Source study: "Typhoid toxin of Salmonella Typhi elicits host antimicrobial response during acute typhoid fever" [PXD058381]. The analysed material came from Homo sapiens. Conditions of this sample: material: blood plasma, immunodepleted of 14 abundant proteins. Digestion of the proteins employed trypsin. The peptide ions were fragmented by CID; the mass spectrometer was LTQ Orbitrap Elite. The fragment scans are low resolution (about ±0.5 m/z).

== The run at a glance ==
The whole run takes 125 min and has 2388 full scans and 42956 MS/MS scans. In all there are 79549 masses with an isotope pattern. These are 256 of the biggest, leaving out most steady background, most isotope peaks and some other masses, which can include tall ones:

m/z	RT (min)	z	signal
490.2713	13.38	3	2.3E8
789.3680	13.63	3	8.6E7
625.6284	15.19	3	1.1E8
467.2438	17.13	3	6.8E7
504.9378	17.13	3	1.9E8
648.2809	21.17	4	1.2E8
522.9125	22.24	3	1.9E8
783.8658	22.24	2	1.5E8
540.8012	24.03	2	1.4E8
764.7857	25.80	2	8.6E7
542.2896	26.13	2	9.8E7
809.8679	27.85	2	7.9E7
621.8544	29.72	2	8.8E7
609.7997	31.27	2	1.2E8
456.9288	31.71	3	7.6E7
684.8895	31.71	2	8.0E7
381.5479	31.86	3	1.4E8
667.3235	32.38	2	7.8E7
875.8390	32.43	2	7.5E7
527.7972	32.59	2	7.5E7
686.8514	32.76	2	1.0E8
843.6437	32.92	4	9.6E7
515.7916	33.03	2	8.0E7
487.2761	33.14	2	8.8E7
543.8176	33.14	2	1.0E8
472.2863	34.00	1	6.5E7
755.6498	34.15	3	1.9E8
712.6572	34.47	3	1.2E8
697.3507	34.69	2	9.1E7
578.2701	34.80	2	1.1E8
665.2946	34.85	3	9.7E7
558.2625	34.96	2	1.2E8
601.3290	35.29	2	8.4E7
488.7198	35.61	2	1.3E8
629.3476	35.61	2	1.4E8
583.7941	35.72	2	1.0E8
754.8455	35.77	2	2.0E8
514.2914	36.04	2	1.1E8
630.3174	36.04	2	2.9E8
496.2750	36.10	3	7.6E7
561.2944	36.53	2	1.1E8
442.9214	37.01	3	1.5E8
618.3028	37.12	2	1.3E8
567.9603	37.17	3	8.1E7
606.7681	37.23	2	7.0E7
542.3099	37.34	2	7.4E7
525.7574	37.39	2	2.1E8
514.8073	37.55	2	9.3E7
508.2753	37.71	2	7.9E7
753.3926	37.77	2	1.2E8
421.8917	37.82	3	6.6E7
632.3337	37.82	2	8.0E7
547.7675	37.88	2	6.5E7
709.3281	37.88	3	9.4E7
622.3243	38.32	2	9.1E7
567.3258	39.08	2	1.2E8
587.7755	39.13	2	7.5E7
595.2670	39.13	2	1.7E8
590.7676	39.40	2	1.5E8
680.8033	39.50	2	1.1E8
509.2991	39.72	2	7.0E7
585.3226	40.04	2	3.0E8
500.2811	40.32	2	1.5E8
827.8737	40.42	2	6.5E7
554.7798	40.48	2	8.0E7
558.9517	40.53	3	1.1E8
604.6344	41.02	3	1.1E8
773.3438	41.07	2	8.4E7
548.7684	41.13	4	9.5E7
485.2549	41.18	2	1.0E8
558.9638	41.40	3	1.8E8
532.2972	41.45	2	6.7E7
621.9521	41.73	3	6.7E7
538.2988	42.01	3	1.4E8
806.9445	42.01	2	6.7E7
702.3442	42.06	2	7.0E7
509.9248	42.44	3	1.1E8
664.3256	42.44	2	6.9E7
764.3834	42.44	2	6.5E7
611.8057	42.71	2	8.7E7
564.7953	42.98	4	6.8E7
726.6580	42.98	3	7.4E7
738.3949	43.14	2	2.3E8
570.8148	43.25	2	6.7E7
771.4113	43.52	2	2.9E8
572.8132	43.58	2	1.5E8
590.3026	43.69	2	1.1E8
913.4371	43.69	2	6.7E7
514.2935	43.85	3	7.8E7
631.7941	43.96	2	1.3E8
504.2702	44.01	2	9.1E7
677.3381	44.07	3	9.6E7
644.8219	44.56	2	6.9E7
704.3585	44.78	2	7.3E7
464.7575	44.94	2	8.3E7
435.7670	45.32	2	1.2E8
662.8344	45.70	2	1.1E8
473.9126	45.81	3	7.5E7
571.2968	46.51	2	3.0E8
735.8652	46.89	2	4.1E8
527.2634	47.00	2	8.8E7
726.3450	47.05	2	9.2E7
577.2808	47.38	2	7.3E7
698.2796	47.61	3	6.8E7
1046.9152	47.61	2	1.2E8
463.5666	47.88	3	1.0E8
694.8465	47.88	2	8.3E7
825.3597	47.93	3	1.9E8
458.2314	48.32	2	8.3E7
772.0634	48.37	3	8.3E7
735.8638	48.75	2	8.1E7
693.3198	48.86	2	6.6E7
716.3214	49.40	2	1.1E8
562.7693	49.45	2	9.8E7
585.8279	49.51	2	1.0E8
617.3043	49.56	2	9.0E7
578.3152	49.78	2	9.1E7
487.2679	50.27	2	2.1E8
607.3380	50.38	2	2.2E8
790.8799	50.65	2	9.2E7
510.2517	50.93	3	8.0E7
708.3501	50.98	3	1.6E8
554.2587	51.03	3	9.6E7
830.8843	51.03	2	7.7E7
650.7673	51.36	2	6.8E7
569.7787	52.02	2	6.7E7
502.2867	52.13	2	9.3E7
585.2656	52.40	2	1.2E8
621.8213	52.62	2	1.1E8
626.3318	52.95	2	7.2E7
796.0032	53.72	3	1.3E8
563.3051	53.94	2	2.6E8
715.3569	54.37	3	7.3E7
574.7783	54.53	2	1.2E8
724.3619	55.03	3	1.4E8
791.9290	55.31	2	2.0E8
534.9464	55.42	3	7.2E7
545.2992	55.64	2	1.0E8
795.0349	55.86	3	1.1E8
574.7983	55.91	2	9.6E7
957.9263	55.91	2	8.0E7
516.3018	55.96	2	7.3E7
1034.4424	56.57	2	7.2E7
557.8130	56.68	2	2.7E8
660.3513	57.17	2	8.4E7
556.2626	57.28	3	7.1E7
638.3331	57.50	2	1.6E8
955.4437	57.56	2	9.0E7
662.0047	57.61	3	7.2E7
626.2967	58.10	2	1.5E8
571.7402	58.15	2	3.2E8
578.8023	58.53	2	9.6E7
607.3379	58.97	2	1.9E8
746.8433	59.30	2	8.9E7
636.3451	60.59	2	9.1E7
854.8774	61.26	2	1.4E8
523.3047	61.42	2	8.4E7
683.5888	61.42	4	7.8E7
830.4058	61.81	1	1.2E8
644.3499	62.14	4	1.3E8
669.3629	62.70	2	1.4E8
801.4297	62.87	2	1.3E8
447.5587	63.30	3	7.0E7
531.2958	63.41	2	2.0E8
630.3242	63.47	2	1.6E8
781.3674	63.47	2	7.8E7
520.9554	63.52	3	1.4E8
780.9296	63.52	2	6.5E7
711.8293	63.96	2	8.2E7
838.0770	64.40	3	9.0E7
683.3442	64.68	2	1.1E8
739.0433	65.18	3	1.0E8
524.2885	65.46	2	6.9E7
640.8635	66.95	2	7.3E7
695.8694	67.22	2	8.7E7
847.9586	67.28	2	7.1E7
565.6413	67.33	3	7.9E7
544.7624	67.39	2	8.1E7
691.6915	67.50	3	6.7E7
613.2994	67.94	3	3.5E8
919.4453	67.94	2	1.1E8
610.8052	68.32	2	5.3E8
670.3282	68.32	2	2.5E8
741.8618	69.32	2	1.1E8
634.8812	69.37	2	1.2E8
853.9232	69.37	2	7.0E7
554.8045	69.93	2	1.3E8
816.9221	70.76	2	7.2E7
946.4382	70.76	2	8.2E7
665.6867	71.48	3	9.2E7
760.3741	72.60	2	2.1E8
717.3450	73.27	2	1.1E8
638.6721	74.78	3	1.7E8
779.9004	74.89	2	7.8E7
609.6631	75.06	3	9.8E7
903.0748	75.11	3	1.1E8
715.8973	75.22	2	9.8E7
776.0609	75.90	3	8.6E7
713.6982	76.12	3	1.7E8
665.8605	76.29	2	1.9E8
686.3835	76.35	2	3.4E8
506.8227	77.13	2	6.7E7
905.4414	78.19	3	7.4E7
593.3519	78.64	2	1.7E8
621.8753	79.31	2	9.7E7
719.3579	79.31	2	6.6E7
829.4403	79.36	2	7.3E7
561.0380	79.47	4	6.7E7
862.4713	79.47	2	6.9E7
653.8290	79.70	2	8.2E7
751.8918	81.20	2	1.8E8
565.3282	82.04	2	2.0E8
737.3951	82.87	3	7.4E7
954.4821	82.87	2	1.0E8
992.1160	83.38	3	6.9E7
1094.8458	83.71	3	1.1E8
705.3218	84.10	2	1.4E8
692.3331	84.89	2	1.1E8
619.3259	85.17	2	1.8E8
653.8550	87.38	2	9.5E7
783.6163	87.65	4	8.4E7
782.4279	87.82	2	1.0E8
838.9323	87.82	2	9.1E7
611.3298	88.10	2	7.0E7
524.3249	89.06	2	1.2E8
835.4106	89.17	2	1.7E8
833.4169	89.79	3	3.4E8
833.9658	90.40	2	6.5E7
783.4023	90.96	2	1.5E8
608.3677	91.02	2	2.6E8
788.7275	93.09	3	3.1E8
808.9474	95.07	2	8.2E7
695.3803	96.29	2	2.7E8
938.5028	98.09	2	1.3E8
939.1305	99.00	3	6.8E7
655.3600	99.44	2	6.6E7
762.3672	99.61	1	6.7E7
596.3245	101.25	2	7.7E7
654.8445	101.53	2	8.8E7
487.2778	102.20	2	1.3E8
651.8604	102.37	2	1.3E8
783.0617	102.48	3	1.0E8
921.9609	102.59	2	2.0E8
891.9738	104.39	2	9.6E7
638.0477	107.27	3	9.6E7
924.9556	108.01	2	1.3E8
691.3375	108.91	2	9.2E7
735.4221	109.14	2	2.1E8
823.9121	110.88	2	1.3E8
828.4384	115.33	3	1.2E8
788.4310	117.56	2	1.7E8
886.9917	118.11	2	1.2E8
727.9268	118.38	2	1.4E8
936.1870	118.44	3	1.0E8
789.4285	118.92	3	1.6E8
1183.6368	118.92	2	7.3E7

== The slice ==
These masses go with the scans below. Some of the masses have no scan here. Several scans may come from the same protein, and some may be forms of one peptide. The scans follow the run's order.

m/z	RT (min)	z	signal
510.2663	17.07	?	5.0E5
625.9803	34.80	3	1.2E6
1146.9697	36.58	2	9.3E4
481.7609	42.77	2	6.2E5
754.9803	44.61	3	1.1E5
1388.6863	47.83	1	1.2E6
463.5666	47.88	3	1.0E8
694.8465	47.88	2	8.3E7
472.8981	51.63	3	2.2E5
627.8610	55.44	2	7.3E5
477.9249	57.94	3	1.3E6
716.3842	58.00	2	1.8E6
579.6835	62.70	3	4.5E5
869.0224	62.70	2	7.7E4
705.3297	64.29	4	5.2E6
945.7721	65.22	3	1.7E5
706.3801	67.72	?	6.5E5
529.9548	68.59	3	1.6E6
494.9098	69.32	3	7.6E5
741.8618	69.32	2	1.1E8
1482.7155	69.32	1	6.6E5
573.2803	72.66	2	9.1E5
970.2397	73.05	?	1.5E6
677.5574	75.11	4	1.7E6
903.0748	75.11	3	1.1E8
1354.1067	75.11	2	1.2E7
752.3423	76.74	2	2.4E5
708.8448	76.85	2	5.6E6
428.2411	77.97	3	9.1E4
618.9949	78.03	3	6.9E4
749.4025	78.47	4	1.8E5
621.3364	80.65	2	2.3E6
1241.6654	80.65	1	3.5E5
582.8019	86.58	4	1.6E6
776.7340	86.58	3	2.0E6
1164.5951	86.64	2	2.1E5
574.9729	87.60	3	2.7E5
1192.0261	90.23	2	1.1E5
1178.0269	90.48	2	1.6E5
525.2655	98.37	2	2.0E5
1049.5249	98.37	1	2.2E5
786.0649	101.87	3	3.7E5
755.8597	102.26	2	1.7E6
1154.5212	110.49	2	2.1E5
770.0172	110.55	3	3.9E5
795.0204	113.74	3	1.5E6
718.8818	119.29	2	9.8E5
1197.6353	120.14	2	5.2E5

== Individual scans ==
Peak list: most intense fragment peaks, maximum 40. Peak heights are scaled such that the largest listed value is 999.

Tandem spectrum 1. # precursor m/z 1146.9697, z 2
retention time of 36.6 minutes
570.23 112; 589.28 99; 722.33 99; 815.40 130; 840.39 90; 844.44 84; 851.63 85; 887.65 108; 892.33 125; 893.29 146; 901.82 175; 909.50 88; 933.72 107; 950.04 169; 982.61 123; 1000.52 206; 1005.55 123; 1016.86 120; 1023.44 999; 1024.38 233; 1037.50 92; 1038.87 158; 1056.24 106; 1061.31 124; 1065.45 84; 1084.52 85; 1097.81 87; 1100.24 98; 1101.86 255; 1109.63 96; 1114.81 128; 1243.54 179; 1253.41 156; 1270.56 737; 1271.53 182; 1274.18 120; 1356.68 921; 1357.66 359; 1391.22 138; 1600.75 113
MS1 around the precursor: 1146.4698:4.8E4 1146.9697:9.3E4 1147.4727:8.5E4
Identified fragments: no ion series assigned
Candidate peptides: unassigned

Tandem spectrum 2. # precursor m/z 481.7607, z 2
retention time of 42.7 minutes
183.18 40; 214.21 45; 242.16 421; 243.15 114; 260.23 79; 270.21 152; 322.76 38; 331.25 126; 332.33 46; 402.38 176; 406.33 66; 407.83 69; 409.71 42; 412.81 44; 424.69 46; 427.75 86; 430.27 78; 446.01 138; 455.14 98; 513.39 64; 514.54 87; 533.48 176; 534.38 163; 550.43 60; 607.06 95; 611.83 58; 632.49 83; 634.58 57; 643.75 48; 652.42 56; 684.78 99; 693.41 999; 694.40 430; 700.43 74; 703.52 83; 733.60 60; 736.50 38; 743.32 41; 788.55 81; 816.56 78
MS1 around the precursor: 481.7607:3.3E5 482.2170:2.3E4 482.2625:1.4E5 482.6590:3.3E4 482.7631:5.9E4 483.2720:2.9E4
Identified fragments: 260.23 (y2), 331.25 (y3), 533.48 (y5), 693.41 (y6), 270.21 (b2), 430.27 (b3), 632.49 (b5), 703.52 (b6), 816.56 (b7), 242.16 (a2), 402.38 (y4 or a3), 788.55 (a7 or y7-H2O), 694.40 (y6 isotope)
Candidate peptides:
- [Formyl]-KLC[Carbamidomethyl]MAALK (0.50)
- K[Formyl]LC[Carbamidomethyl]MAALK (0.40)
Protein: Vitamin D-binding protein (GC, P02774)

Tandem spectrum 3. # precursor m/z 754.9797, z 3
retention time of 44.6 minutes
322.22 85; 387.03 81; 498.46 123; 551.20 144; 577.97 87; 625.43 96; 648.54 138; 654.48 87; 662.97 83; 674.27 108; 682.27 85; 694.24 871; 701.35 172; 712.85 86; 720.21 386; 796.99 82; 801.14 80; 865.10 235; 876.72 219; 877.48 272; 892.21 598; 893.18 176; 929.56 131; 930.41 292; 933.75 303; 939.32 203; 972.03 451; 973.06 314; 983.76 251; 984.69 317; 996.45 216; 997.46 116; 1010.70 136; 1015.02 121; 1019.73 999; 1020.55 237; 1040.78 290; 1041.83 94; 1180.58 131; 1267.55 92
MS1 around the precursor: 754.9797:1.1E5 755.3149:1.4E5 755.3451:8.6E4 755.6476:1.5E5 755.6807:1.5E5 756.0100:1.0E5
Identified fragments: 551.20 (y5), 682.27 (y6), 939.32 (y8), 996.45 (y9), 577.97 (y11(2+)), 1267.55 (b11), 662.97 (b12(2+)), 625.43 (b11-H2O(2+)), 997.46 (y9 isotope)
Candidate peptides:
- [Formyl]-KEDSC[Carbamidomethyl]QLGYSAGPC[Carbamidomethyl]MGMTSR (0.20)
- KEDS[Formyl]C[Carbamidomethyl]QLGYSAGPC[Carbamidomethyl]MGMTSR (0.05)
Protein: Protein AMBP (AMBP, P02760), if the peptide is right

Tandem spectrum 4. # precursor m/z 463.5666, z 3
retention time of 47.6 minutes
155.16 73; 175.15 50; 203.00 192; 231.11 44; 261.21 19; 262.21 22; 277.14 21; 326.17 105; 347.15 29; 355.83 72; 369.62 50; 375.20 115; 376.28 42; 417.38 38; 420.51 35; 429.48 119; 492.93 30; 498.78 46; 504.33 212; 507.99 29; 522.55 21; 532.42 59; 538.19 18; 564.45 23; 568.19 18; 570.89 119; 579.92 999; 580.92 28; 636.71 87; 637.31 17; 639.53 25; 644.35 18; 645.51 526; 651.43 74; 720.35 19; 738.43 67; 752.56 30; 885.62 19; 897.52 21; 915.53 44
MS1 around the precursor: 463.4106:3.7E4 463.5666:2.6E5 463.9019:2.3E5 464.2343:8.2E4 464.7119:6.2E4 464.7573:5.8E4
Identified fragments: 175.15 (y1), 262.21 (y2), 375.20 (y3), 504.33 (y4), 651.43 (y5), 326.17 (y5(2+)), 752.56 (y6), 915.53 (y7), 522.55 (y8(2+)), 579.92 (y9(2+)), 645.51 (y10(2+)), 231.11 (b2), 637.31 (b5), 738.43 (b6), 507.99 (b8(2+)), 564.45 (b9(2+)), 897.52 (y7-H2O), 570.89 (y9-H2O(2+)), 498.78 (b8-H2O(2+)), 636.71 (y10-H2O(2+) or y10-NH3(2+)), 376.28 (y3 isotope)
Candidate peptides:
- VMDKYTFELSR (0.99)
Protein: Vitamin D-binding protein (GC, P02774)

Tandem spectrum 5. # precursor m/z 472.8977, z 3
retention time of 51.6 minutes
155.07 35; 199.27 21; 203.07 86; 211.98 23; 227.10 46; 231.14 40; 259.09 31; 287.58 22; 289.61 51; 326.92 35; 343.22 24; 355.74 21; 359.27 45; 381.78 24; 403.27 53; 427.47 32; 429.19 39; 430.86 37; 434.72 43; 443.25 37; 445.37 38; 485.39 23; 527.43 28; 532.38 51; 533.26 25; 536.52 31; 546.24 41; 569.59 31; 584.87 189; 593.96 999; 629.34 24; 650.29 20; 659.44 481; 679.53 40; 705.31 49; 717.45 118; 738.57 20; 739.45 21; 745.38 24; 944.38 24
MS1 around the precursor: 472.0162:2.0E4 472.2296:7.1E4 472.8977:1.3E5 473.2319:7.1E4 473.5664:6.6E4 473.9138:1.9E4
Compared with scan 4, the neutral mass is about 27.99 Da heavier. Recurring here: scan 4's b2 and b6. Moved by the same mass, divided by the ion's charge: scan 4's y3 to 403.27, y4 to 532.38, y5 to 679.53, y8(2+) to 536.52, y9(2+) to 593.96.
Identified fragments: 403.27 (y3), 532.38 (y4), 679.53 (y5), 536.52 (y8(2+)), 593.96 (y9(2+)), 659.44 (y10(2+)), 231.14 (b2), 738.57 (b6), 443.25 (b7(2+)), 584.87 (y9-H2O(2+)), 203.07 (a2)
Candidate peptides:
- VMDKYTFELS[Formyl]R (0.80)
Protein: Vitamin D-binding protein (GC, P02774), if the peptide is right

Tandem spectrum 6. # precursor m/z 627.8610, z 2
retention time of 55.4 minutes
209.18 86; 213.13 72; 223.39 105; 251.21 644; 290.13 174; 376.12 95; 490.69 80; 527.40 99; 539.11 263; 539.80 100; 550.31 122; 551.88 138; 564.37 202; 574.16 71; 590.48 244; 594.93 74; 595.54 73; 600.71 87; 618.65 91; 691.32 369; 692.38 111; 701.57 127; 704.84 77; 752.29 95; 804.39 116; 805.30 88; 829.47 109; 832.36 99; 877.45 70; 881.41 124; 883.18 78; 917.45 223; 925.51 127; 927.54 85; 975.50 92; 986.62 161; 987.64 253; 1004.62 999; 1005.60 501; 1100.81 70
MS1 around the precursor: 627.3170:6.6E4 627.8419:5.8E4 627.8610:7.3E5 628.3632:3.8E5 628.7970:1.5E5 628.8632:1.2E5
Identified fragments: 376.12 (y3), 590.48 (y5), 691.32 (y6), 804.39 (y7), 917.45 (y8), 1004.62 (y9), 251.21 (b2), 564.37 (b5), 986.62 (y9-H2O), 1100.81 (y10-NH3), 618.65 (precursor-H2O(2+)), 692.38 (y6 isotope), 1005.60 (y9 isotope)
Candidate peptides:
- HLSLLTTLSNR (0.99)
Protein: Vitamin D-binding protein (GC, P02774)

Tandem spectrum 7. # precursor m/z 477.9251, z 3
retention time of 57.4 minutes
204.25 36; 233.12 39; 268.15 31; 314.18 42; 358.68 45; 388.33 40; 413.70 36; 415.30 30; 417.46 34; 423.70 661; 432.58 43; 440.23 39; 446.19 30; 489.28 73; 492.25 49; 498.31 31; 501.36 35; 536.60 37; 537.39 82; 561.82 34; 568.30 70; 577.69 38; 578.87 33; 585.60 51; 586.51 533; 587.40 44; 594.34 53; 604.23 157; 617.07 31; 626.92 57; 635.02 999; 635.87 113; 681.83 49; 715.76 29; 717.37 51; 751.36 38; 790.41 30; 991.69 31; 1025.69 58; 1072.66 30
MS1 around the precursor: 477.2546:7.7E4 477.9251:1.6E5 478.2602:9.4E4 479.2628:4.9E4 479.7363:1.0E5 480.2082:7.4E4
Identified fragments: 489.28 (y4), 604.23 (y5), 717.37 (y6), 501.36 (y8(2+)), 1072.66 (y9), 586.51 (y10(2+)), 635.02 (y11(2+)), 423.70 (y11(3+)), 568.30 (b5), 233.12 (a2)
Candidate peptides:
- YPVAHFIDQTLK (0.99)
Protein: Plasma protease C1 inhibitor (SERPING1, P05155)

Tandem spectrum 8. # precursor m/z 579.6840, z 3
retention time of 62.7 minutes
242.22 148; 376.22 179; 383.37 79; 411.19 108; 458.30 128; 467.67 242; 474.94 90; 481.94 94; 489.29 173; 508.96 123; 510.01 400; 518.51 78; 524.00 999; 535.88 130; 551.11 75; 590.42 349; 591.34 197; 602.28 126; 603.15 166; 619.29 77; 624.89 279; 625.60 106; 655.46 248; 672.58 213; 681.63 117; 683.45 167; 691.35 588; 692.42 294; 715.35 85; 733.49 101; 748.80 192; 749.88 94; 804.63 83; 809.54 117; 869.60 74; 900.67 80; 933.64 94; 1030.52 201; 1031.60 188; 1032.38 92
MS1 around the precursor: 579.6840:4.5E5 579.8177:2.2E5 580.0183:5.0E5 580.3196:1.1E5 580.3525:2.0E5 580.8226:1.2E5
Against scan 6, this peptide measures about 482.32 Da heavier. Recurring here: scan 6's y3, y5 and y6. Moved by the same mass: that scan's b2 to 733.49 (b6 here).
Identified fragments: 376.22 (y3), 489.29 (y4), 590.42 (y5), 691.35 (y6), 748.80 (y13(2+)), 242.22 (b2), 733.49 (b6), 933.64 (b8), 467.67 (b8(2+)), 524.00 (b9(2+)), 383.37 (b10(3+)), 624.89 (b11(2+)), 681.63 (b12(2+)), 551.11 (y10-NH3(2+)), 458.30 (b8-H2O(2+)), 672.58 (b12-H2O(2+)), 692.42 (y6 isotope)
Candidate peptides:
- LQLKHLSLLTTLSNR (0.99)
Protein: Vitamin D-binding protein (GC, P02774)

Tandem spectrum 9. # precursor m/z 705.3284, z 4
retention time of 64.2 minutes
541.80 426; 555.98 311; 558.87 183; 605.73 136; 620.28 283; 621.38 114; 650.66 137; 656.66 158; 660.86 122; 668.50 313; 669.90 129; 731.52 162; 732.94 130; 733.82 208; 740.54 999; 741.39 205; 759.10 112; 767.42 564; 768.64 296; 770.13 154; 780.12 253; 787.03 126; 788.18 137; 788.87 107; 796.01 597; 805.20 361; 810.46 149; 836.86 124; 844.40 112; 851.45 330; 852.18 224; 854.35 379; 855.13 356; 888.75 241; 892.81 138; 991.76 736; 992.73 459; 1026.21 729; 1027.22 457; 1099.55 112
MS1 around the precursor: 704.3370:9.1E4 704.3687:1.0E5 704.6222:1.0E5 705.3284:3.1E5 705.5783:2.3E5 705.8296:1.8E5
Identified fragments: no ion series assigned
Candidate peptides: unassigned

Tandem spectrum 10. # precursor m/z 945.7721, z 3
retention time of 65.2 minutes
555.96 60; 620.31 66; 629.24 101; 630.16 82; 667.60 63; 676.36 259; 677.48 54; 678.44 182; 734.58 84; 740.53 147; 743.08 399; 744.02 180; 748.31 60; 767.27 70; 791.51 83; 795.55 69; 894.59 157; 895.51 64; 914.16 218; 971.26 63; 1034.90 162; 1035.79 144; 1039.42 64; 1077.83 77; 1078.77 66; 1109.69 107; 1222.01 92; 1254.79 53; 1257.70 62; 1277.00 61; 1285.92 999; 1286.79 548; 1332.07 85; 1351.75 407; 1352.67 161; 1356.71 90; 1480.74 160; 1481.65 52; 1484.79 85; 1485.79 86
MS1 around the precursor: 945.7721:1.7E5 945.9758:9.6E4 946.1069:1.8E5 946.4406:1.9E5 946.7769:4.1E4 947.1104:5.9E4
Identified fragments: 795.55 (y6), 1039.42 (y8), 1254.79 (y10), 1351.75 (y11), 676.36 (y11(2+)), 1480.74 (y12), 971.26 (y16(2+)), 1285.92 (y21(2+)), 748.31 (b6), 629.24 (b10(2+)), 678.44 (b11(2+)), 1484.79 (b12), 743.08 (b12(2+)), 791.51 (b13(2+)), 1077.83 (b18(2+)), 1257.70 (b21(2+)), 667.60 (y11-H2O(2+)), 1222.01 (y20(2+) or b20(2+)), 1352.67 (y11 isotope), 1481.65 (y12 isotope), 1485.79 (b12 isotope)
Candidate peptides:
- KHQPQEFPTYVEPTNDEIC[Carbamidomethyl]EAFR (0.99)
Protein: Vitamin D-binding protein (GC, P02774)

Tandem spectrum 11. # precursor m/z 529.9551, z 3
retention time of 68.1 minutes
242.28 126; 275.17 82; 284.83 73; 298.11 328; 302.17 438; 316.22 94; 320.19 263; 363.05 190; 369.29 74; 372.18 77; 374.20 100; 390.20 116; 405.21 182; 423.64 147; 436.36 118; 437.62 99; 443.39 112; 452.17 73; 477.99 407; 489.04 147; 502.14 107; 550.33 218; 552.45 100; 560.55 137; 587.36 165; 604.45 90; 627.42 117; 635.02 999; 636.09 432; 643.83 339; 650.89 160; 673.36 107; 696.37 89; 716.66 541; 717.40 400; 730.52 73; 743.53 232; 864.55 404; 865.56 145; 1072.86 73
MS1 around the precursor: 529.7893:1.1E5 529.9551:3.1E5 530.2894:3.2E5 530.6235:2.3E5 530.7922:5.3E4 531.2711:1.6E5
Relative to scan 7, this peptide measures about 156.09 Da heavier. Shared peaks include scan 7's y5, y6 and y11(2+).
Identified fragments: 604.45 (y5), 717.40 (y6), 864.55 (y7), 635.02 (y11(2+)), 716.66 (y12(2+)), 477.99 (y12(3+)), 320.19 (b2), 587.36 (b5), 363.05 (b6(2+)), 436.36 (b7(2+)), 550.33 (b9(2+)), 302.17 (b2-H2O), 242.28 (y2-H2O or b6(3+)), 423.64 (y11(3+) or y7-H2O(2+)), 865.56 (y7 isotope)
Candidate peptides:
- [Formyl]-KYPVAHFIDQTLK (0.75)
- K[Formyl]YPVAHFIDQTLK (0.05)
Protein: Plasma protease C1 inhibitor (SERPING1, P05155)

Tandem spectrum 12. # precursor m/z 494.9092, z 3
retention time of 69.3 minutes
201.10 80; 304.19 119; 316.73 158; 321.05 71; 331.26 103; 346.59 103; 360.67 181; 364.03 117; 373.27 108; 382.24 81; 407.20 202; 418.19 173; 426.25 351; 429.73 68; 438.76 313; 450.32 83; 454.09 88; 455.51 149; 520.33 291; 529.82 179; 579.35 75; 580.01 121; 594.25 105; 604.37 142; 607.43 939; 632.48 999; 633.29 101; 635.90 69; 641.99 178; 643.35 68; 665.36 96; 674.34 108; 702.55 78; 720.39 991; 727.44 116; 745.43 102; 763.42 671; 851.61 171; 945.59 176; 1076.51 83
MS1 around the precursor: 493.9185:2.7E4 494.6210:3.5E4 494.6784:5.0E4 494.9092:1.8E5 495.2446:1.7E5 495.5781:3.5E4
Identified fragments: 407.20 (y3), 520.33 (y4), 607.43 (y5), 304.19 (y5(2+)), 720.39 (y6), 360.67 (y6(2+)), 851.61 (y7), 426.25 (y7(2+)), 641.99 (y11(2+)), 201.10 (b2), 632.48 (b6), 316.73 (b6(2+)), 763.42 (b7), 382.24 (b7(2+)), 438.76 (b8(2+)), 1076.51 (b10), 604.37 (b11(2+)), 702.55 (y6-H2O), 745.43 (b7-H2O), 373.27 (b7-H2O(2+)), 429.73 (b8-H2O(2+)), 945.59 (b9-H2O), 529.82 (b10-H2O(2+)), 633.29 (b6 isotope)
Candidate peptides:
- VTTSQDMLSIMEK (0.99)
Protein: Plasma protease C1 inhibitor (SERPING1, P05155)

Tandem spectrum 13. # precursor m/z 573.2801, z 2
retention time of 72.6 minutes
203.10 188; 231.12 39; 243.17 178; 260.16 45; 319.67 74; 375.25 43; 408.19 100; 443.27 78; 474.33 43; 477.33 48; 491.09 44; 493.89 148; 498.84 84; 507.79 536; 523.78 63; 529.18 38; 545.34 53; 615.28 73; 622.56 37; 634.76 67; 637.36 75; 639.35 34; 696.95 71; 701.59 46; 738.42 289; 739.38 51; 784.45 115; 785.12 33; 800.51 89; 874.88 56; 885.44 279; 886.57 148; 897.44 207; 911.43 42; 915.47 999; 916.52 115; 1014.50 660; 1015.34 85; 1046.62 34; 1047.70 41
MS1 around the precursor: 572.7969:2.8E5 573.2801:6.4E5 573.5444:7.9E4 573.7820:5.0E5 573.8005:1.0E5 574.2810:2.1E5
Compared with scan 4, this peptide measures about 243.13 Da lighter. The peaks in common include scan 4's b2, b5, b6 and b8(2+). Moved by the same mass, divided by the ion's charge: scan 4's b9(2+) to 443.27 (b7(2+) here), y5 to 408.19 (y3 here), y10(2+) to 523.78 (y8(2+) here).
Identified fragments: 408.19 (y3), 800.51 (y6), 915.47 (y7), 1046.62 (y8), 523.78 (y8(2+)), 231.12 (b2), 474.33 (b4), 637.36 (b5), 738.42 (b6), 885.44 (b7), 443.27 (b7(2+)), 1014.50 (b8), 507.79 (b8(2+)), 243.17 (y2-H2O), 897.44 (y7-H2O), 498.84 (b8-H2O(2+)), 203.10 (a2), 739.38 (b6 isotope), 886.57 (b7 isotope), 916.52 (y7 isotope), 1015.34 (b8 isotope)
Candidate peptides:
- VMDKYTFEL (0.99)
Protein: Vitamin D-binding protein (GC, P02774)

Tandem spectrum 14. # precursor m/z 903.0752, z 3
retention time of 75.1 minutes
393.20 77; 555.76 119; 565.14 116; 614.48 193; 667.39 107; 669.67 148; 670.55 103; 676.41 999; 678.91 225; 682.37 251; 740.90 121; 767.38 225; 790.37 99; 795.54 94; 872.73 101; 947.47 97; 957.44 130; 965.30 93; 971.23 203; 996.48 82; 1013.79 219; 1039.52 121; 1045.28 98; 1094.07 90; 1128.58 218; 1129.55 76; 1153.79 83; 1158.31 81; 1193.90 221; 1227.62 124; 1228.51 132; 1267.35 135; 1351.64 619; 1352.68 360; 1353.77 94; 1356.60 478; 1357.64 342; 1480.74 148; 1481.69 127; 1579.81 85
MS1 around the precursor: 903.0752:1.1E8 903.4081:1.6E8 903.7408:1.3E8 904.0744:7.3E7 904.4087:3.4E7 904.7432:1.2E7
Against scan 10, the neutral mass is about 128.09 Da lighter. Recurring here: scan 10's y6, y8, y11, y11(2+), y12 and y16(2+). Moved by the same mass, divided by the ion's charge: scan 10's b10(2+) to 565.14 (b9(2+) here), b11(2+) to 614.48 (b10(2+) here), b12 to 1356.60 (b11 here), b12(2+) to 678.91 (b11(2+) here), b18(2+) to 1013.79 (b17(2+) here).
Identified fragments: 393.20 (y3), 682.37 (y5), 795.54 (y6), 1039.52 (y8), 1351.64 (y11), 676.41 (y11(2+)), 1480.74 (y12), 740.90 (y12(2+)), 1579.81 (y13), 790.37 (y13(2+)), 971.23 (y16(2+)), 767.38 (b6), 1128.58 (b9), 565.14 (b9(2+)), 1227.62 (b10), 614.48 (b10(2+)), 1356.60 (b11), 678.91 (b11(2+)), 1013.79 (b17(2+)), 1158.31 (b19(2+)), 1193.90 (b20(2+)), 1267.35 (b21(2+)), 667.39 (y11-H2O(2+)), 947.47 (b8-H2O), 1129.55 (b9 isotope), 1352.68 (y11 isotope), 1357.64 (b11 isotope), 1481.69 (y12 isotope)
Candidate peptides:
- HQPQEFPTYVEPTNDEIC[Carbamidomethyl]EAFR (0.99)
Protein: Vitamin D-binding protein (GC, P02774)

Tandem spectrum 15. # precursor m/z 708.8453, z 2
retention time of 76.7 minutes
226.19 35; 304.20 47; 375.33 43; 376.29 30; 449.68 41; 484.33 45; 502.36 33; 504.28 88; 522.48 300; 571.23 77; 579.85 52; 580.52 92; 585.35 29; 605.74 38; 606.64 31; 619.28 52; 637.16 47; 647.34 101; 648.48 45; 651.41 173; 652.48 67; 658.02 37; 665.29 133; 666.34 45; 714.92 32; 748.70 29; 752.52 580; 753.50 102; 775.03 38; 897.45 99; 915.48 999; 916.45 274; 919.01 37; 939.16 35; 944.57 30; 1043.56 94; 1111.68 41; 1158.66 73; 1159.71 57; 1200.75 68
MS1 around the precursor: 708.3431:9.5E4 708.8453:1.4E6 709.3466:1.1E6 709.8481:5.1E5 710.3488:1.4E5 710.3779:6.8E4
Compared with scan 4, the neutral mass is about 28.00 Da heavier. The peaks in common include that scan's y3, y4, y5, y6, y7, y8(2+) and y9(2+). Moved by the same mass: that scan's b5 to 665.29.
Identified fragments: 375.33 (y3), 504.28 (y4), 651.41 (y5), 752.52 (y6), 915.48 (y7), 1043.56 (y8), 522.48 (y8(2+)), 1158.66 (y9), 579.85 (y9(2+)), 502.36 (b4), 665.29 (b5), 897.45 (y7-H2O), 484.33 (b4-H2O), 647.34 (b5-H2O), 648.48 (b5-H2O isotope), 652.48 (y5 isotope), 666.34 (b5 isotope), 753.50 (y6 isotope), 916.45 (y7 isotope), 1159.71 (y9 isotope)
Candidate peptides:
- [Formyl]-VMDKYTFELSR (0.90)
Protein: Vitamin D-binding protein (GC, P02774)

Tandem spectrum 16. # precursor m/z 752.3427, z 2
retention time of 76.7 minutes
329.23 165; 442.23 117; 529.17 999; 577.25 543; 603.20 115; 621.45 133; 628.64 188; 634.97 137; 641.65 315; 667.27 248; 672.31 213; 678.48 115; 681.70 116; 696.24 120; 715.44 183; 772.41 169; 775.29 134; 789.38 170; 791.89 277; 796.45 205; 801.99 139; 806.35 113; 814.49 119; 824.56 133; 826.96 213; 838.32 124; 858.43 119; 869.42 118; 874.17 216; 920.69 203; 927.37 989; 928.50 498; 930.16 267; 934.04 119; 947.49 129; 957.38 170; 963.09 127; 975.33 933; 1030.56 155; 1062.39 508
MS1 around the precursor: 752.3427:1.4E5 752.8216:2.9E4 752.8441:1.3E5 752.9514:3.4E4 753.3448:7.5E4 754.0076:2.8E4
Identified fragments: 442.23 (y4), 529.17 (y5), 715.44 (y6), 772.41 (y7), 1030.56 (y9), 603.20 (b5), 789.38 (b7), 975.33 (b8), 1062.39 (b9), 957.38 (b8-H2O)
Candidate peptides:
- [Formyl]-ITC[Carbamidomethyl]AEEGWSPTPK (0.90)
Protein: Complement factor H-related protein 2 (CFHR2, P36980)

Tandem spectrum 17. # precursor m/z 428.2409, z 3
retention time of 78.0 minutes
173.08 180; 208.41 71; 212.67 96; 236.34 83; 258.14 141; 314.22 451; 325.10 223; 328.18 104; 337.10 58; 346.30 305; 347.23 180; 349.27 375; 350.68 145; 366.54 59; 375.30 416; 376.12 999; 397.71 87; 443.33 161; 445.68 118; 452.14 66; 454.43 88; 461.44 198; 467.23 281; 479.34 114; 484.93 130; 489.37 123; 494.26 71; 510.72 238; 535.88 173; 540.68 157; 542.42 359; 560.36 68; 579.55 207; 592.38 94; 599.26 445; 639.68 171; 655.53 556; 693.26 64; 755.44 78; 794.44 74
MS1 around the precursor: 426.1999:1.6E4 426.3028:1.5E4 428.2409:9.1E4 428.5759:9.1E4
Against scan 8, the neutral mass is about 454.33 Da lighter. Recurring here: scan 8's y3 and y4. Shifted by that mass, divided by the ion's charge: that scan's b8 to 479.34 (b4 here), b11(2+) to 397.71 (b7(2+) here), b12(2+) to 454.43 (b8(2+) here).
Identified fragments: 376.12 (y3), 489.37 (y4), 346.30 (y6(2+)), 479.34 (b4), 592.38 (b5), 693.26 (b6), 794.44 (b7), 397.71 (b7(2+)), 454.43 (b8(2+)), 461.44 (b4-H2O)
Candidate peptides:
- [Formyl]-HLSLLTTLSNR (0.60)
- HLS[Formyl]LLTTLSNR (0.20)
Protein: Vitamin D-binding protein (GC, P02774), if the peptide is right

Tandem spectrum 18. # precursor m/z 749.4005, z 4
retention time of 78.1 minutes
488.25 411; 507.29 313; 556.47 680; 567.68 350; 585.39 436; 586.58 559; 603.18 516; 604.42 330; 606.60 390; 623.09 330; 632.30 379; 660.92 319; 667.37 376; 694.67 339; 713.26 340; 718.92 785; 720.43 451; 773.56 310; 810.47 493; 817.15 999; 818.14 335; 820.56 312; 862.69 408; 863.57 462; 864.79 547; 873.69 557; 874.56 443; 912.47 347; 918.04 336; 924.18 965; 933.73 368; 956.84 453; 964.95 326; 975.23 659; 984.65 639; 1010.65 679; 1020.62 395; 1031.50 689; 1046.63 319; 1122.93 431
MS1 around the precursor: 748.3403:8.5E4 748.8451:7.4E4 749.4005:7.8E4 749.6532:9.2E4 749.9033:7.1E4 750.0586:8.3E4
Identified fragments: 773.56 (y13(2+)), 817.15 (y14(2+)), 873.69 (y15(2+)), 924.18 (y16(2+)), 1031.50 (y18(2+)), 820.56 (b7), 933.73 (b8), 1046.63 (b9)
Candidate peptides:
- LQLKHLSLLTTLSNRVC[Carbamidomethyl]SQYAAYGEK isolated at M+1 (0.40)
- LQLKHLSLLTTLSN[Deamidated]RVC[Carbamidomethyl]SQYAAYGEK (0.35)
- LQLKHLSLLTTLSNRVC[Carbamidomethyl]SQ[Deamidated]YAAYGEK (0.15)
Protein: Vitamin D-binding protein (GC, P02774)

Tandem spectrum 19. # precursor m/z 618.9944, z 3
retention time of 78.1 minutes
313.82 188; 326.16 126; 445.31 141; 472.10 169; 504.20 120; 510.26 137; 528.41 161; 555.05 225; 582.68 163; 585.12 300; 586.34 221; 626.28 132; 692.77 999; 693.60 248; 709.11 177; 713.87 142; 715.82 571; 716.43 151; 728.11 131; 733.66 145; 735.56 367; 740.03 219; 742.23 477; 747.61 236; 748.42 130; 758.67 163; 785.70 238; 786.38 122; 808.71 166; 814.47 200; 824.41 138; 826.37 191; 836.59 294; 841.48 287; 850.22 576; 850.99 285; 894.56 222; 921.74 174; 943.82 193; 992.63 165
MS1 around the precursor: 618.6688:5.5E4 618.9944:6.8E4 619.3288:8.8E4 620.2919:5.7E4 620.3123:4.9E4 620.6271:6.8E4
Identified fragments: 528.41 (y9(2+)), 585.12 (y10(2+)), 742.23 (y13(2+)), 785.70 (y14(2+)), 850.22 (y15(2+)), 740.03 (b14-H2O(2+)), 472.10 (b5 or y4), 692.77 (y12(2+) or b13(2+))
Candidate peptides:
- GVT[Formyl]SVSQIFHSPDLAIR (0.40)
- GVTS[Formyl]VSQIFHSPDLAIR (0.35)
- [Formyl]-GVTSVSQIFHSPDLAIR (0.10)
Protein: Plasma protease C1 inhibitor (SERPING1, P05155)

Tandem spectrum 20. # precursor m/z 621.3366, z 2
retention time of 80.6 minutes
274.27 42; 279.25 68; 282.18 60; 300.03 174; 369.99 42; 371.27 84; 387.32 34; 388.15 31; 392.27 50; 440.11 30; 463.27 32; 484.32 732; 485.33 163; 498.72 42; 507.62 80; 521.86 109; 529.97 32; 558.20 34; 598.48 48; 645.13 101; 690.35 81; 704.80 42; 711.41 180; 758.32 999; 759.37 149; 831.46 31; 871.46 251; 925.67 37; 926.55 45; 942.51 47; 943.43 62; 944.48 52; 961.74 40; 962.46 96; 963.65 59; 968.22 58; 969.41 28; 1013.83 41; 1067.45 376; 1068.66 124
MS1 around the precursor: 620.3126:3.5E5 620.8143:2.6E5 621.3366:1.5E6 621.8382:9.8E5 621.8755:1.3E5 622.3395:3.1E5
Identified fragments: 274.27 (y2), 387.32 (y3), 484.32 (y4), 711.41 (y6), 871.46 (y7), 942.51 (y8), 300.03 (b3), 371.27 (b4), 645.13 (b6), 758.32 (b7), 1067.45 (b10), 282.18 (b3-H2O), 485.33 (y4 isotope), 759.37 (b7 isotope)
Candidate peptides:
- [Formyl]-TVAAC[Carbamidomethyl]NLPIVR (0.90)
Protein: Protein AMBP (AMBP, P02760)

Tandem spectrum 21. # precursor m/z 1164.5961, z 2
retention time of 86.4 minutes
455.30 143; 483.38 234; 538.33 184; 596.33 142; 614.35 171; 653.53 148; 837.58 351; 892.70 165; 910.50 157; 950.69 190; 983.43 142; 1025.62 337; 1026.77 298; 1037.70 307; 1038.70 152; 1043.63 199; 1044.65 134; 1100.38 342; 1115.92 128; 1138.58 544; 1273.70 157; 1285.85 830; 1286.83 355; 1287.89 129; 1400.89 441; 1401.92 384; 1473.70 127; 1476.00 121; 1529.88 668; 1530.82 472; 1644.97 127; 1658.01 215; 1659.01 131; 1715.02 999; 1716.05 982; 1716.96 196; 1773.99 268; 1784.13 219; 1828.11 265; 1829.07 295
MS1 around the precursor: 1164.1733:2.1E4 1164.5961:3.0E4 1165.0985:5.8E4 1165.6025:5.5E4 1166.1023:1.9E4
Identified fragments: 538.33 (y4), 837.58 (y7), 950.69 (y8), 1037.70 (y9), 1138.58 (y10), 1285.85 (y11), 1400.89 (y12), 1529.88 (y13), 1658.01 (y14), 1715.02 (y15), 1828.11 (y16), 983.43 (y17(2+)), 1100.38 (y19(2+)), 614.35 (b5), 1043.63 (b9), 483.38 (b4-H2O), 596.33 (b5-H2O), 653.53 (b6-H2O), 910.50 (b8-H2O), 1025.62 (b9-H2O), 1273.70 (b11-H2O), 1773.99 (b16-NH3), 1038.70 (y9 isotope), 1044.65 (b9 isotope), 1286.83 (y11 isotope), 1401.92 (y12 isotope), 1530.82 (y13 isotope), 1659.01 (y14 isotope), 1716.05 (y15 isotope), 1829.07 (y16 isotope)
Candidate peptides:
- EFSHLGKEDFTSLSLVLYSR (0.99)
Protein: Vitamin D-binding protein (GC, P02774)

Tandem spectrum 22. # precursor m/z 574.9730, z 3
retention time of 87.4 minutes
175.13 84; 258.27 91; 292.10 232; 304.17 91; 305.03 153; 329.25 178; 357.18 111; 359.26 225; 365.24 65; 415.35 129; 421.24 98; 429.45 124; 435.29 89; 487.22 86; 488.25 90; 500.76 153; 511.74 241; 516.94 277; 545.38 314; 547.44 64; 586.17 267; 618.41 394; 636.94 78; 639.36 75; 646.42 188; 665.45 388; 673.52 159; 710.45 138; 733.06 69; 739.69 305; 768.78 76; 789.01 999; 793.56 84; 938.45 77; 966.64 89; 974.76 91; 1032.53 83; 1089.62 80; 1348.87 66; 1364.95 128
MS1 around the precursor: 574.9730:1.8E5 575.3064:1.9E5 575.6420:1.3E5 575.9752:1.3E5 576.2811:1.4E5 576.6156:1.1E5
Identified fragments: 359.26 (y3), 487.22 (y4), 673.52 (y6), 618.41 (y11(2+)), 710.45 (y13(2+)), 304.17 (b2), 488.25 (b4), 545.38 (b5), 646.42 (b6), 793.56 (b7), 1364.95 (b12), 739.69 (b13(2+)), 789.01 (b14(2+)), 1032.53 (b9-H2O), 516.94 (b9-H2O(2+))
Candidate peptides:
- [Formyl]-KFPSGTFEQVSQLVK (0.85)
Protein: Vitamin D-binding protein (GC, P02774)

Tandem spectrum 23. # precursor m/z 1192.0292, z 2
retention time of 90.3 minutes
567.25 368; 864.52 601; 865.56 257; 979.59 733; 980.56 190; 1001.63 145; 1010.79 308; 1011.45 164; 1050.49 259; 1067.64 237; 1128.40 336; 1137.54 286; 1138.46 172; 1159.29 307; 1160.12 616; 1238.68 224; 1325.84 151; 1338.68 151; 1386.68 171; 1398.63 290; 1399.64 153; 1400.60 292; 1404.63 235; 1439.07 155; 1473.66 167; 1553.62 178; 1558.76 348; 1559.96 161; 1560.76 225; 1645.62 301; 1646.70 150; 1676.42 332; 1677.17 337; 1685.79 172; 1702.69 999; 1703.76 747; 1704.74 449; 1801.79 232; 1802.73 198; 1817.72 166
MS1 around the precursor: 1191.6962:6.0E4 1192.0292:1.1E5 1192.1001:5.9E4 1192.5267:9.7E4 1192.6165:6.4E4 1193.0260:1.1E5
Identified fragments: 567.25 (y4), 864.52 (y7), 979.59 (y8), 1050.49 (y9), 1137.54 (y10), 1238.68 (y11), 1398.63 (y12), 1558.76 (y13), 1645.62 (y14), 1702.69 (y15), 1801.79 (y16), 1010.79 (y18(2+)), 1404.63 (b13), 1685.79 (y15-NH3), 1001.63 (y18-H2O(2+)), 1386.68 (b13-H2O), 865.56 (y7 isotope), 980.56 (y8 isotope), 1138.46 (y10 isotope), 1399.64 (y12 isotope), 1646.70 (y14 isotope), 1703.76 (y15 isotope), 1802.73 (y16 isotope)
Candidate peptides:
- SYLSMVGSC[Carbamidomethyl]C[Carbamidomethyl]TSAS[Formyl]PTVC[Carbamidomethyl]FLK (0.85)
Protein: Vitamin D-binding protein (GC, P02774)

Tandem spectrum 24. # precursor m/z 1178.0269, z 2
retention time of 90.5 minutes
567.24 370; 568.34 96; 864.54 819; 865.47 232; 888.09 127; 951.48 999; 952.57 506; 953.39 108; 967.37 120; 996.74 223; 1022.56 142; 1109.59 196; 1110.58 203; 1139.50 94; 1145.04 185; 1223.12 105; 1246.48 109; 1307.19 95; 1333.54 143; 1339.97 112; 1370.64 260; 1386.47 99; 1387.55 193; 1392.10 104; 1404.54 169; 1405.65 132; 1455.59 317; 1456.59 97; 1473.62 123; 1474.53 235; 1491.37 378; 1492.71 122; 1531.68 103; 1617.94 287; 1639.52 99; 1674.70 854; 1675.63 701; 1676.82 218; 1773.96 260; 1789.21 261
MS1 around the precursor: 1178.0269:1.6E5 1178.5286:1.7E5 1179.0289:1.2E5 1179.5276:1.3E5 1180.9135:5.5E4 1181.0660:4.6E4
Relative to scan 23, this peptide measures about 28.00 Da lighter. The peaks in common include scan 23's b13, y4 and y7. Moved by the same mass: that scan's y8 to 951.48, y9 to 1022.56, y10 to 1109.59, y12 to 1370.64, y15 to 1674.70.
Identified fragments: 567.24 (y4), 864.54 (y7), 951.48 (y8), 1022.56 (y9), 1109.59 (y10), 1370.64 (y12), 1674.70 (y15), 1773.96 (y16), 996.74 (y18(2+)), 1246.48 (b11), 1333.54 (b12), 1404.54 (b13), 967.37 (b9-H2O), 1386.47 (b13-H2O), 1473.62 (b14-H2O), 568.34 (y4 isotope), 865.47 (y7 isotope), 952.57 (y8 isotope), 1405.65 (b13 isotope), 1675.63 (y15 isotope)
Candidate peptides:
- SYLSMVGSC[Carbamidomethyl]C[Carbamidomethyl]TSASPTVC[Carbamidomethyl]FLK (0.99)
Protein: Vitamin D-binding protein (GC, P02774)

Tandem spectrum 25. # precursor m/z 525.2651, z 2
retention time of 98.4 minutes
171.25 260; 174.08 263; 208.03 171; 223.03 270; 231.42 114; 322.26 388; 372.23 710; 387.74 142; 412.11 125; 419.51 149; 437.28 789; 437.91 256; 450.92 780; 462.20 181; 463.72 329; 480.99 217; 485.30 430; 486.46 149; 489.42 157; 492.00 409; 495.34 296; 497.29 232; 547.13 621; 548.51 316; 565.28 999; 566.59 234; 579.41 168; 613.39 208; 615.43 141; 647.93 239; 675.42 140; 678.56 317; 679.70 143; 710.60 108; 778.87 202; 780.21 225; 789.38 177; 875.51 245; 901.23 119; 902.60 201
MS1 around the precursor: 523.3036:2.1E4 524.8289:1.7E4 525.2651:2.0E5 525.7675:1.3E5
Identified fragments: 322.26 (y2), 437.28 (y3), 565.28 (y4), 678.56 (y5), 372.23 (b3), 485.30 (b4), 613.39 (b5), 875.51 (b7), 486.46 (b4 isotope), 679.70 (y5 isotope)
Candidate peptides:
- [Formyl]-ETLLQDFR (0.85)
Protein: Protein AMBP (AMBP, P02760)

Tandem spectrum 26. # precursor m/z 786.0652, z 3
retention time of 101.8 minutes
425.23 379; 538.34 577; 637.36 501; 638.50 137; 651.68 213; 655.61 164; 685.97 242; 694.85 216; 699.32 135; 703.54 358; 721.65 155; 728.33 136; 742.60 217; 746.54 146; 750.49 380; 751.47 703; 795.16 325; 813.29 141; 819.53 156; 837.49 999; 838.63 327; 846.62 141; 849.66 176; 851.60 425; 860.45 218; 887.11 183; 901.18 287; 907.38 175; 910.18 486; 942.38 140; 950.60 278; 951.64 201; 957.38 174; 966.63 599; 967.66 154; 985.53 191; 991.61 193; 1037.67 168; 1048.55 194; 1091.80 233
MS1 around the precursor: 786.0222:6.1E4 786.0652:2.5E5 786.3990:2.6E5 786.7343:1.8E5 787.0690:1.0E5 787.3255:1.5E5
Identified fragments: 425.23 (y3), 538.34 (y4), 637.36 (y5), 750.49 (y6), 837.49 (y7), 950.60 (y8), 1037.67 (y9), 860.45 (b15(2+)), 910.18 (b16(2+)), 966.63 (b17(2+)), 699.32 (b18(3+)), 1091.80 (b19(2+)), 728.33 (b19(3+)), 819.53 (y7-H2O), 694.85 (b12-H2O(2+)), 751.47 (b13-H2O(2+)), 851.60 (b15-H2O(2+)), 901.18 (b16-H2O(2+)), 638.50 (y5 isotope), 838.63 (y7 isotope), 951.64 (y8 isotope)
Candidate peptides:
- EFSHLGK[Formyl]EDFTSLSLVLYSR (0.15)
- [Formyl]-EFSHLGKEDFTSLSLVLYSR (0.10)
- EFS[Formyl]HLGKEDFTSLSLVLYSR (0.05)
Protein: Vitamin D-binding protein (GC, P02774), if the peptide is right

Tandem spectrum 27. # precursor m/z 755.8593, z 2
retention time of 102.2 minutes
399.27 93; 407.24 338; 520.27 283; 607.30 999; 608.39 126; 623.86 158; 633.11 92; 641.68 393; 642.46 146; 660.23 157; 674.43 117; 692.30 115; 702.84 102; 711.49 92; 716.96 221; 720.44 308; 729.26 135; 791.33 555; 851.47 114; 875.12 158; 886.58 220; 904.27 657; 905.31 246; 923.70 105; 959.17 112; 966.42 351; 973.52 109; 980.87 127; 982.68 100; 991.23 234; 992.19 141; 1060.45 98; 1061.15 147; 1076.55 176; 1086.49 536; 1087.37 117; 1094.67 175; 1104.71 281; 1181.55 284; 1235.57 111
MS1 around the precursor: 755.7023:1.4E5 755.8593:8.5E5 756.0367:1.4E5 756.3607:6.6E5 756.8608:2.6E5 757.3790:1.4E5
Compared with scan 12, the neutral mass is about 28.00 Da heavier. The peaks in common include that scan's y3, y4, y5, y6, y7 and y11(2+). Shifted by that mass: that scan's b6 to 660.23, b7 to 791.33.
Identified fragments: 407.24 (y3), 520.27 (y4), 607.30 (y5), 720.44 (y6), 851.47 (y7), 966.42 (y8), 1094.67 (y9), 1181.55 (y10), 641.68 (y11(2+)), 692.30 (y12(2+)), 660.23 (b6), 791.33 (b7), 904.27 (b8), 1235.57 (b11), 399.27 (b4-H2O), 973.52 (b9-H2O), 1086.49 (b10-H2O), 1076.55 (y9-H2O or a10), 608.39 (y5 isotope), 905.31 (b8 isotope), 1087.37 (b10-H2O isotope)
Candidate peptides:
- [Formyl]-VTTSQDMLSIMEK (0.90)
Protein: Plasma protease C1 inhibitor (SERPING1, P05155)

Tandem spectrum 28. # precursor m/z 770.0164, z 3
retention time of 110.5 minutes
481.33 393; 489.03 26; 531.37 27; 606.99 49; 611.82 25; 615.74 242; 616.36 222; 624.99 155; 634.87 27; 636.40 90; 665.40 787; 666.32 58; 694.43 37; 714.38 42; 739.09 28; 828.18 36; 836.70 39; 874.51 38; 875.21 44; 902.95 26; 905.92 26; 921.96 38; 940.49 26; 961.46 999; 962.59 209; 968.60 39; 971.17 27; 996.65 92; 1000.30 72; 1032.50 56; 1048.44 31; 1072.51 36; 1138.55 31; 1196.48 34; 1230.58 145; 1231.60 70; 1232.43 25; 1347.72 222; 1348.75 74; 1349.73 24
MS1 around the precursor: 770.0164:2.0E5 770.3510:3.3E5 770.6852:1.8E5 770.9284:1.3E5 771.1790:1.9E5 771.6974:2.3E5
Identified fragments: 636.40 (y5), 961.46 (y8), 481.33 (y8(2+)), 1000.30 (b8), 624.99 (b10(2+)), 1347.72 (b11), 1230.58 (b10-H2O), 615.74 (b10-H2O(2+)), 665.40 (b11-H2O(2+)), 962.59 (y8 isotope), 1231.60 (b10-H2O isotope), 1348.75 (b11 isotope)
Candidate peptides:
- [Formyl]-DSFHLDEQFTVPVEMMQAR (0.30)
Protein: Alpha-2-antiplasmin (SERPINF2, P08697), if the peptide is right

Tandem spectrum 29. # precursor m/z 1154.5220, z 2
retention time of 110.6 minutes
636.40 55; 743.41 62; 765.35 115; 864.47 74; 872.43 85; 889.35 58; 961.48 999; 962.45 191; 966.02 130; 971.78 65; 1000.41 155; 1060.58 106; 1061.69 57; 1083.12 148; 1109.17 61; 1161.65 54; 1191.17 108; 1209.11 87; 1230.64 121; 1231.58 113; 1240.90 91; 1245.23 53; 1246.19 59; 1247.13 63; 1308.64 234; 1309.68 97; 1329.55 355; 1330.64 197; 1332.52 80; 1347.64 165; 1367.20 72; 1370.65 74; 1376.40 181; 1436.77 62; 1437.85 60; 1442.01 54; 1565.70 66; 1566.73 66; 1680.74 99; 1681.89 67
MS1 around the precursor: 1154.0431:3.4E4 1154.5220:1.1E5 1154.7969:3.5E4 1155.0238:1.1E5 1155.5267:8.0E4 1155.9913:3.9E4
Identified fragments: 636.40 (y5), 765.35 (y6), 864.47 (y7), 961.48 (y8), 1060.58 (y9), 1161.65 (y10), 1308.64 (y11), 1436.77 (y12), 1565.70 (y13), 1680.74 (y14), 966.02 (y16(2+)), 1083.12 (y18(2+)), 743.41 (b6), 872.43 (b7), 1000.41 (b8), 1347.64 (b11), 1230.64 (b10-H2O), 1329.55 (b11-H2O), 962.45 (y8 isotope), 1061.69 (y9 isotope), 1231.58 (b10-H2O isotope), 1309.68 (y11 isotope), 1330.64 (b11-H2O isotope), 1437.85 (y12 isotope), 1566.73 (y13 isotope), 1681.89 (y14 isotope)
Candidate peptides:
- [Formyl]-DSFHLDEQFTVPVEMMQAR (0.85)
Protein: Alpha-2-antiplasmin (SERPINF2, P08697)

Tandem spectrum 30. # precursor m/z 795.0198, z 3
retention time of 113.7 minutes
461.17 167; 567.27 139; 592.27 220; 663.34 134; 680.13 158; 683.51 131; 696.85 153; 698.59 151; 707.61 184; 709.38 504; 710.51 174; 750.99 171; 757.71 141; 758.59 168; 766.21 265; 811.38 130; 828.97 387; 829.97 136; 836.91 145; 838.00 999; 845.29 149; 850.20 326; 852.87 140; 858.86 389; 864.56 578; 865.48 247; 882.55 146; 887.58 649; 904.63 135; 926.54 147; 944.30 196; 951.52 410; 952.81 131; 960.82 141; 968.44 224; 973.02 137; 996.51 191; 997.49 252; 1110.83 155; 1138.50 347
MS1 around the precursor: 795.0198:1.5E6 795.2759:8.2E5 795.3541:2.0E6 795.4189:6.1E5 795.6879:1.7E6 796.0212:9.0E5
Identified fragments: 567.27 (y4), 864.56 (y7), 951.52 (y8), 838.00 (y15(2+)), 887.58 (y16(2+)), 952.81 (y17(2+)), 996.51 (y18(2+)), 709.38 (b6), 461.17 (b4-H2O), 592.27 (b5-H2O), 766.21 (y13(2+) or b7), 710.51 (b6 isotope), 865.48 (y7 isotope)
Candidate peptides:
- [Formyl]-SYLSMVGSC[Carbamidomethyl]C[Carbamidomethyl]TSASPTVC[Carbamidomethyl]FLK (0.35)
Protein: Vitamin D-binding protein (GC, P02774), if the peptide is right

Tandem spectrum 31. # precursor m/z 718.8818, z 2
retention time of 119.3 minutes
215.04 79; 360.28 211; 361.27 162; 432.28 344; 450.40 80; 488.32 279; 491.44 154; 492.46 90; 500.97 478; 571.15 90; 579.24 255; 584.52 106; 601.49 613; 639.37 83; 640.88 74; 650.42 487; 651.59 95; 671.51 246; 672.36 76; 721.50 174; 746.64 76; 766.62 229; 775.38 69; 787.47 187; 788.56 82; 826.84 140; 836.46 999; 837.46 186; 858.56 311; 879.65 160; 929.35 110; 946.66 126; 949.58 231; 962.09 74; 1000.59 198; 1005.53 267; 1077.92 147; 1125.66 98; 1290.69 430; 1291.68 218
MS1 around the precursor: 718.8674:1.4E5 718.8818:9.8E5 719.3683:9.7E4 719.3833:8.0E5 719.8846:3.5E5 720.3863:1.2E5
Identified fragments: 432.28 (y4), 579.24 (y5), 650.42 (y6), 836.46 (y7), 949.58 (y8), 360.28 (b3), 488.32 (b4), 601.49 (b5), 787.47 (b6), 858.56 (b7), 1005.53 (b8), 1290.69 (b11), 651.59 (y6 isotope), 788.56 (b6 isotope), 837.46 (y7 isotope), 1291.68 (b11 isotope)
Candidate peptides:
- [Formyl]-AFIQLWAFDAVK (0.90)
Protein: Protein AMBP (AMBP, P02760)

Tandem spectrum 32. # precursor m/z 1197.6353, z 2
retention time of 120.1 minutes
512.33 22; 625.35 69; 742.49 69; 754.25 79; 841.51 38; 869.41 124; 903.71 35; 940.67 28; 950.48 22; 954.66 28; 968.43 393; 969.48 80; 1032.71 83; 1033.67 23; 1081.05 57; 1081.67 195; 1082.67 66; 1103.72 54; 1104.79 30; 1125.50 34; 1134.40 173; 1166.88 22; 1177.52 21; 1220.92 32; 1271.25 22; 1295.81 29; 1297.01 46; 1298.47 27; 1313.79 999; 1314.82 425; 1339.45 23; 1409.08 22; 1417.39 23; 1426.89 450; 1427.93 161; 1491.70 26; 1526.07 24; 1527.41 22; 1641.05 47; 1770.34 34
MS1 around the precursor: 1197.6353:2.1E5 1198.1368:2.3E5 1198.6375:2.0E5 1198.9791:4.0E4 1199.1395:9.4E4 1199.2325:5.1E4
Identified fragments: 903.71 (y8), 1032.71 (y9), 1103.72 (y10), 1313.79 (y12), 1426.89 (y13), 1526.07 (y14), 1641.05 (y15), 1134.40 (y21(2+)), 512.33 (b5), 625.35 (b6), 754.25 (b7), 869.41 (b8), 968.43 (b9), 1081.67 (b10), 1491.70 (b14), 1295.81 (y12-H2O), 950.48 (b9-H2O), 841.51 (a8), 940.67 (a9), 969.48 (b9 isotope), 1033.67 (y9 isotope), 1082.67 (b10 isotope), 1104.79 (y10 isotope), 1314.82 (y12 isotope), 1427.93 (y13 isotope)
Candidate peptides:
- [Formyl]-VPTADLEDVLPLAEDITNILSK (0.40)
Protein: Vitamin D-binding protein (GC, P02774), if the peptide is right

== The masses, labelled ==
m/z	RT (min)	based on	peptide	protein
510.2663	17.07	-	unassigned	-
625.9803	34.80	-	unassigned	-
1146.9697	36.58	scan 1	unassigned	-
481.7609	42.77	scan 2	[Formyl]-KLC[Carbamidomethyl]MAALK (site uncertain)	GC
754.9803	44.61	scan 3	[Formyl]-KEDSC[Carbamidomethyl]QLGYSAGPC[Carbamidomethyl]MGMTSR (only a guess)	AMBP, if the peptide is right
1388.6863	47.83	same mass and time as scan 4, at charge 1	VMDKYTFELSR	GC
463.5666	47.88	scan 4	VMDKYTFELSR	GC
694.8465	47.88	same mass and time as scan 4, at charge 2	VMDKYTFELSR	GC
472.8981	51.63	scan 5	VMDKYTFELS[Formyl]R (uncertain)	GC, if the peptide is right
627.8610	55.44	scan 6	HLSLLTTLSNR	GC
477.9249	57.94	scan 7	YPVAHFIDQTLK	SERPING1
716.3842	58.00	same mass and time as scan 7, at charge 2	YPVAHFIDQTLK	SERPING1
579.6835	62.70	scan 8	LQLKHLSLLTTLSNR	GC
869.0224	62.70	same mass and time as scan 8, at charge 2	LQLKHLSLLTTLSNR	GC
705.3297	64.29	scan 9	unassigned	-
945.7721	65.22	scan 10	KHQPQEFPTYVEPTNDEIC[Carbamidomethyl]EAFR	GC
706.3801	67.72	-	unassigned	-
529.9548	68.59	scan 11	[Formyl]-KYPVAHFIDQTLK (site uncertain)	SERPING1
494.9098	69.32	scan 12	VTTSQDMLSIMEK	SERPING1
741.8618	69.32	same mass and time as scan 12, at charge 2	VTTSQDMLSIMEK	SERPING1
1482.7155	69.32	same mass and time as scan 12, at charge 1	VTTSQDMLSIMEK	SERPING1
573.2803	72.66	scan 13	VMDKYTFEL	GC
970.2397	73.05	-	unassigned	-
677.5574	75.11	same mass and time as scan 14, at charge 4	HQPQEFPTYVEPTNDEIC[Carbamidomethyl]EAFR	GC
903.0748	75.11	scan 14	HQPQEFPTYVEPTNDEIC[Carbamidomethyl]EAFR	GC
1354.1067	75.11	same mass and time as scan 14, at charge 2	HQPQEFPTYVEPTNDEIC[Carbamidomethyl]EAFR	GC
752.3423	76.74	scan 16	[Formyl]-ITC[Carbamidomethyl]AEEGWSPTPK	CFHR2
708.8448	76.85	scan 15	[Formyl]-VMDKYTFELSR	GC
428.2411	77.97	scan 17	[Formyl]-HLSLLTTLSNR (uncertain)	GC, if the peptide is right
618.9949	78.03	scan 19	GVT[Formyl]SVSQIFHSPDLAIR (site uncertain)	SERPING1
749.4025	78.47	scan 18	LQLKHLSLLTTLSNRVC[Carbamidomethyl]SQYAAYGEK isolated at M+1 (modification uncertain)	GC
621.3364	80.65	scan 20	[Formyl]-TVAAC[Carbamidomethyl]NLPIVR	AMBP
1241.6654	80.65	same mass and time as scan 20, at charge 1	[Formyl]-TVAAC[Carbamidomethyl]NLPIVR	AMBP
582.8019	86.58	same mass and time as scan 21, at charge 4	EFSHLGKEDFTSLSLVLYSR	GC
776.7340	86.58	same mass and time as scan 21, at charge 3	EFSHLGKEDFTSLSLVLYSR	GC
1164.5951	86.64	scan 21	EFSHLGKEDFTSLSLVLYSR	GC
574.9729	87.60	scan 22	[Formyl]-KFPSGTFEQVSQLVK	GC
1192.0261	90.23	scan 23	SYLSMVGSC[Carbamidomethyl]C[Carbamidomethyl]TSAS[Formyl]PTVC[Carbamidomethyl]FLK	GC
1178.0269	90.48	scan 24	SYLSMVGSC[Carbamidomethyl]C[Carbamidomethyl]TSASPTVC[Carbamidomethyl]FLK	GC
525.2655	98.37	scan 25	[Formyl]-ETLLQDFR	AMBP
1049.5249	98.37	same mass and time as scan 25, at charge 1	[Formyl]-ETLLQDFR	AMBP
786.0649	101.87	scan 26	EFSHLGK[Formyl]EDFTSLSLVLYSR (only a guess)	GC, if the peptide is right
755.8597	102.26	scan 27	[Formyl]-VTTSQDMLSIMEK	SERPING1
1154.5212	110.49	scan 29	[Formyl]-DSFHLDEQFTVPVEMMQAR	SERPINF2
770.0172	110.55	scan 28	[Formyl]-DSFHLDEQFTVPVEMMQAR (only a guess)	SERPINF2, if the peptide is right
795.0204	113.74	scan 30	[Formyl]-SYLSMVGSC[Carbamidomethyl]C[Carbamidomethyl]TSASPTVC[Carbamidomethyl]FLK (only a guess)	GC, if the peptide is right
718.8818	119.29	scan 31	[Formyl]-AFIQLWAFDAVK	AMBP
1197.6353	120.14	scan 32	[Formyl]-VPTADLEDVLPLAEDITNILSK (only a guess)	GC, if the peptide is right

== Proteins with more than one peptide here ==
- Scans 2, 4, 6, 8, 10, 13, 14, 15, 18, 21, 22, 23 and 24: 11 peptides of Vitamin D-binding protein (GC, P02774). These scans cover residues 31-65, 120-149, 181-201, 204-229 and 342-352 of its 474 residues. Scans 5, 17, 26, 30 and 32 may belong here too.
- Scans 7, 11, 12, 19 and 27: 4 peptides of Plasma protease C1 inhibitor (SERPING1, P05155). These scans cover residues 217-233, 329-341 and 403-415 of its 500 residues.
- Scans 20, 25 and 31: 3 peptides of Protein AMBP (AMBP, P02760). These scans cover residues 159-166, 283-293 and 298-309 of its 352 residues. Scan 3 may belong here too.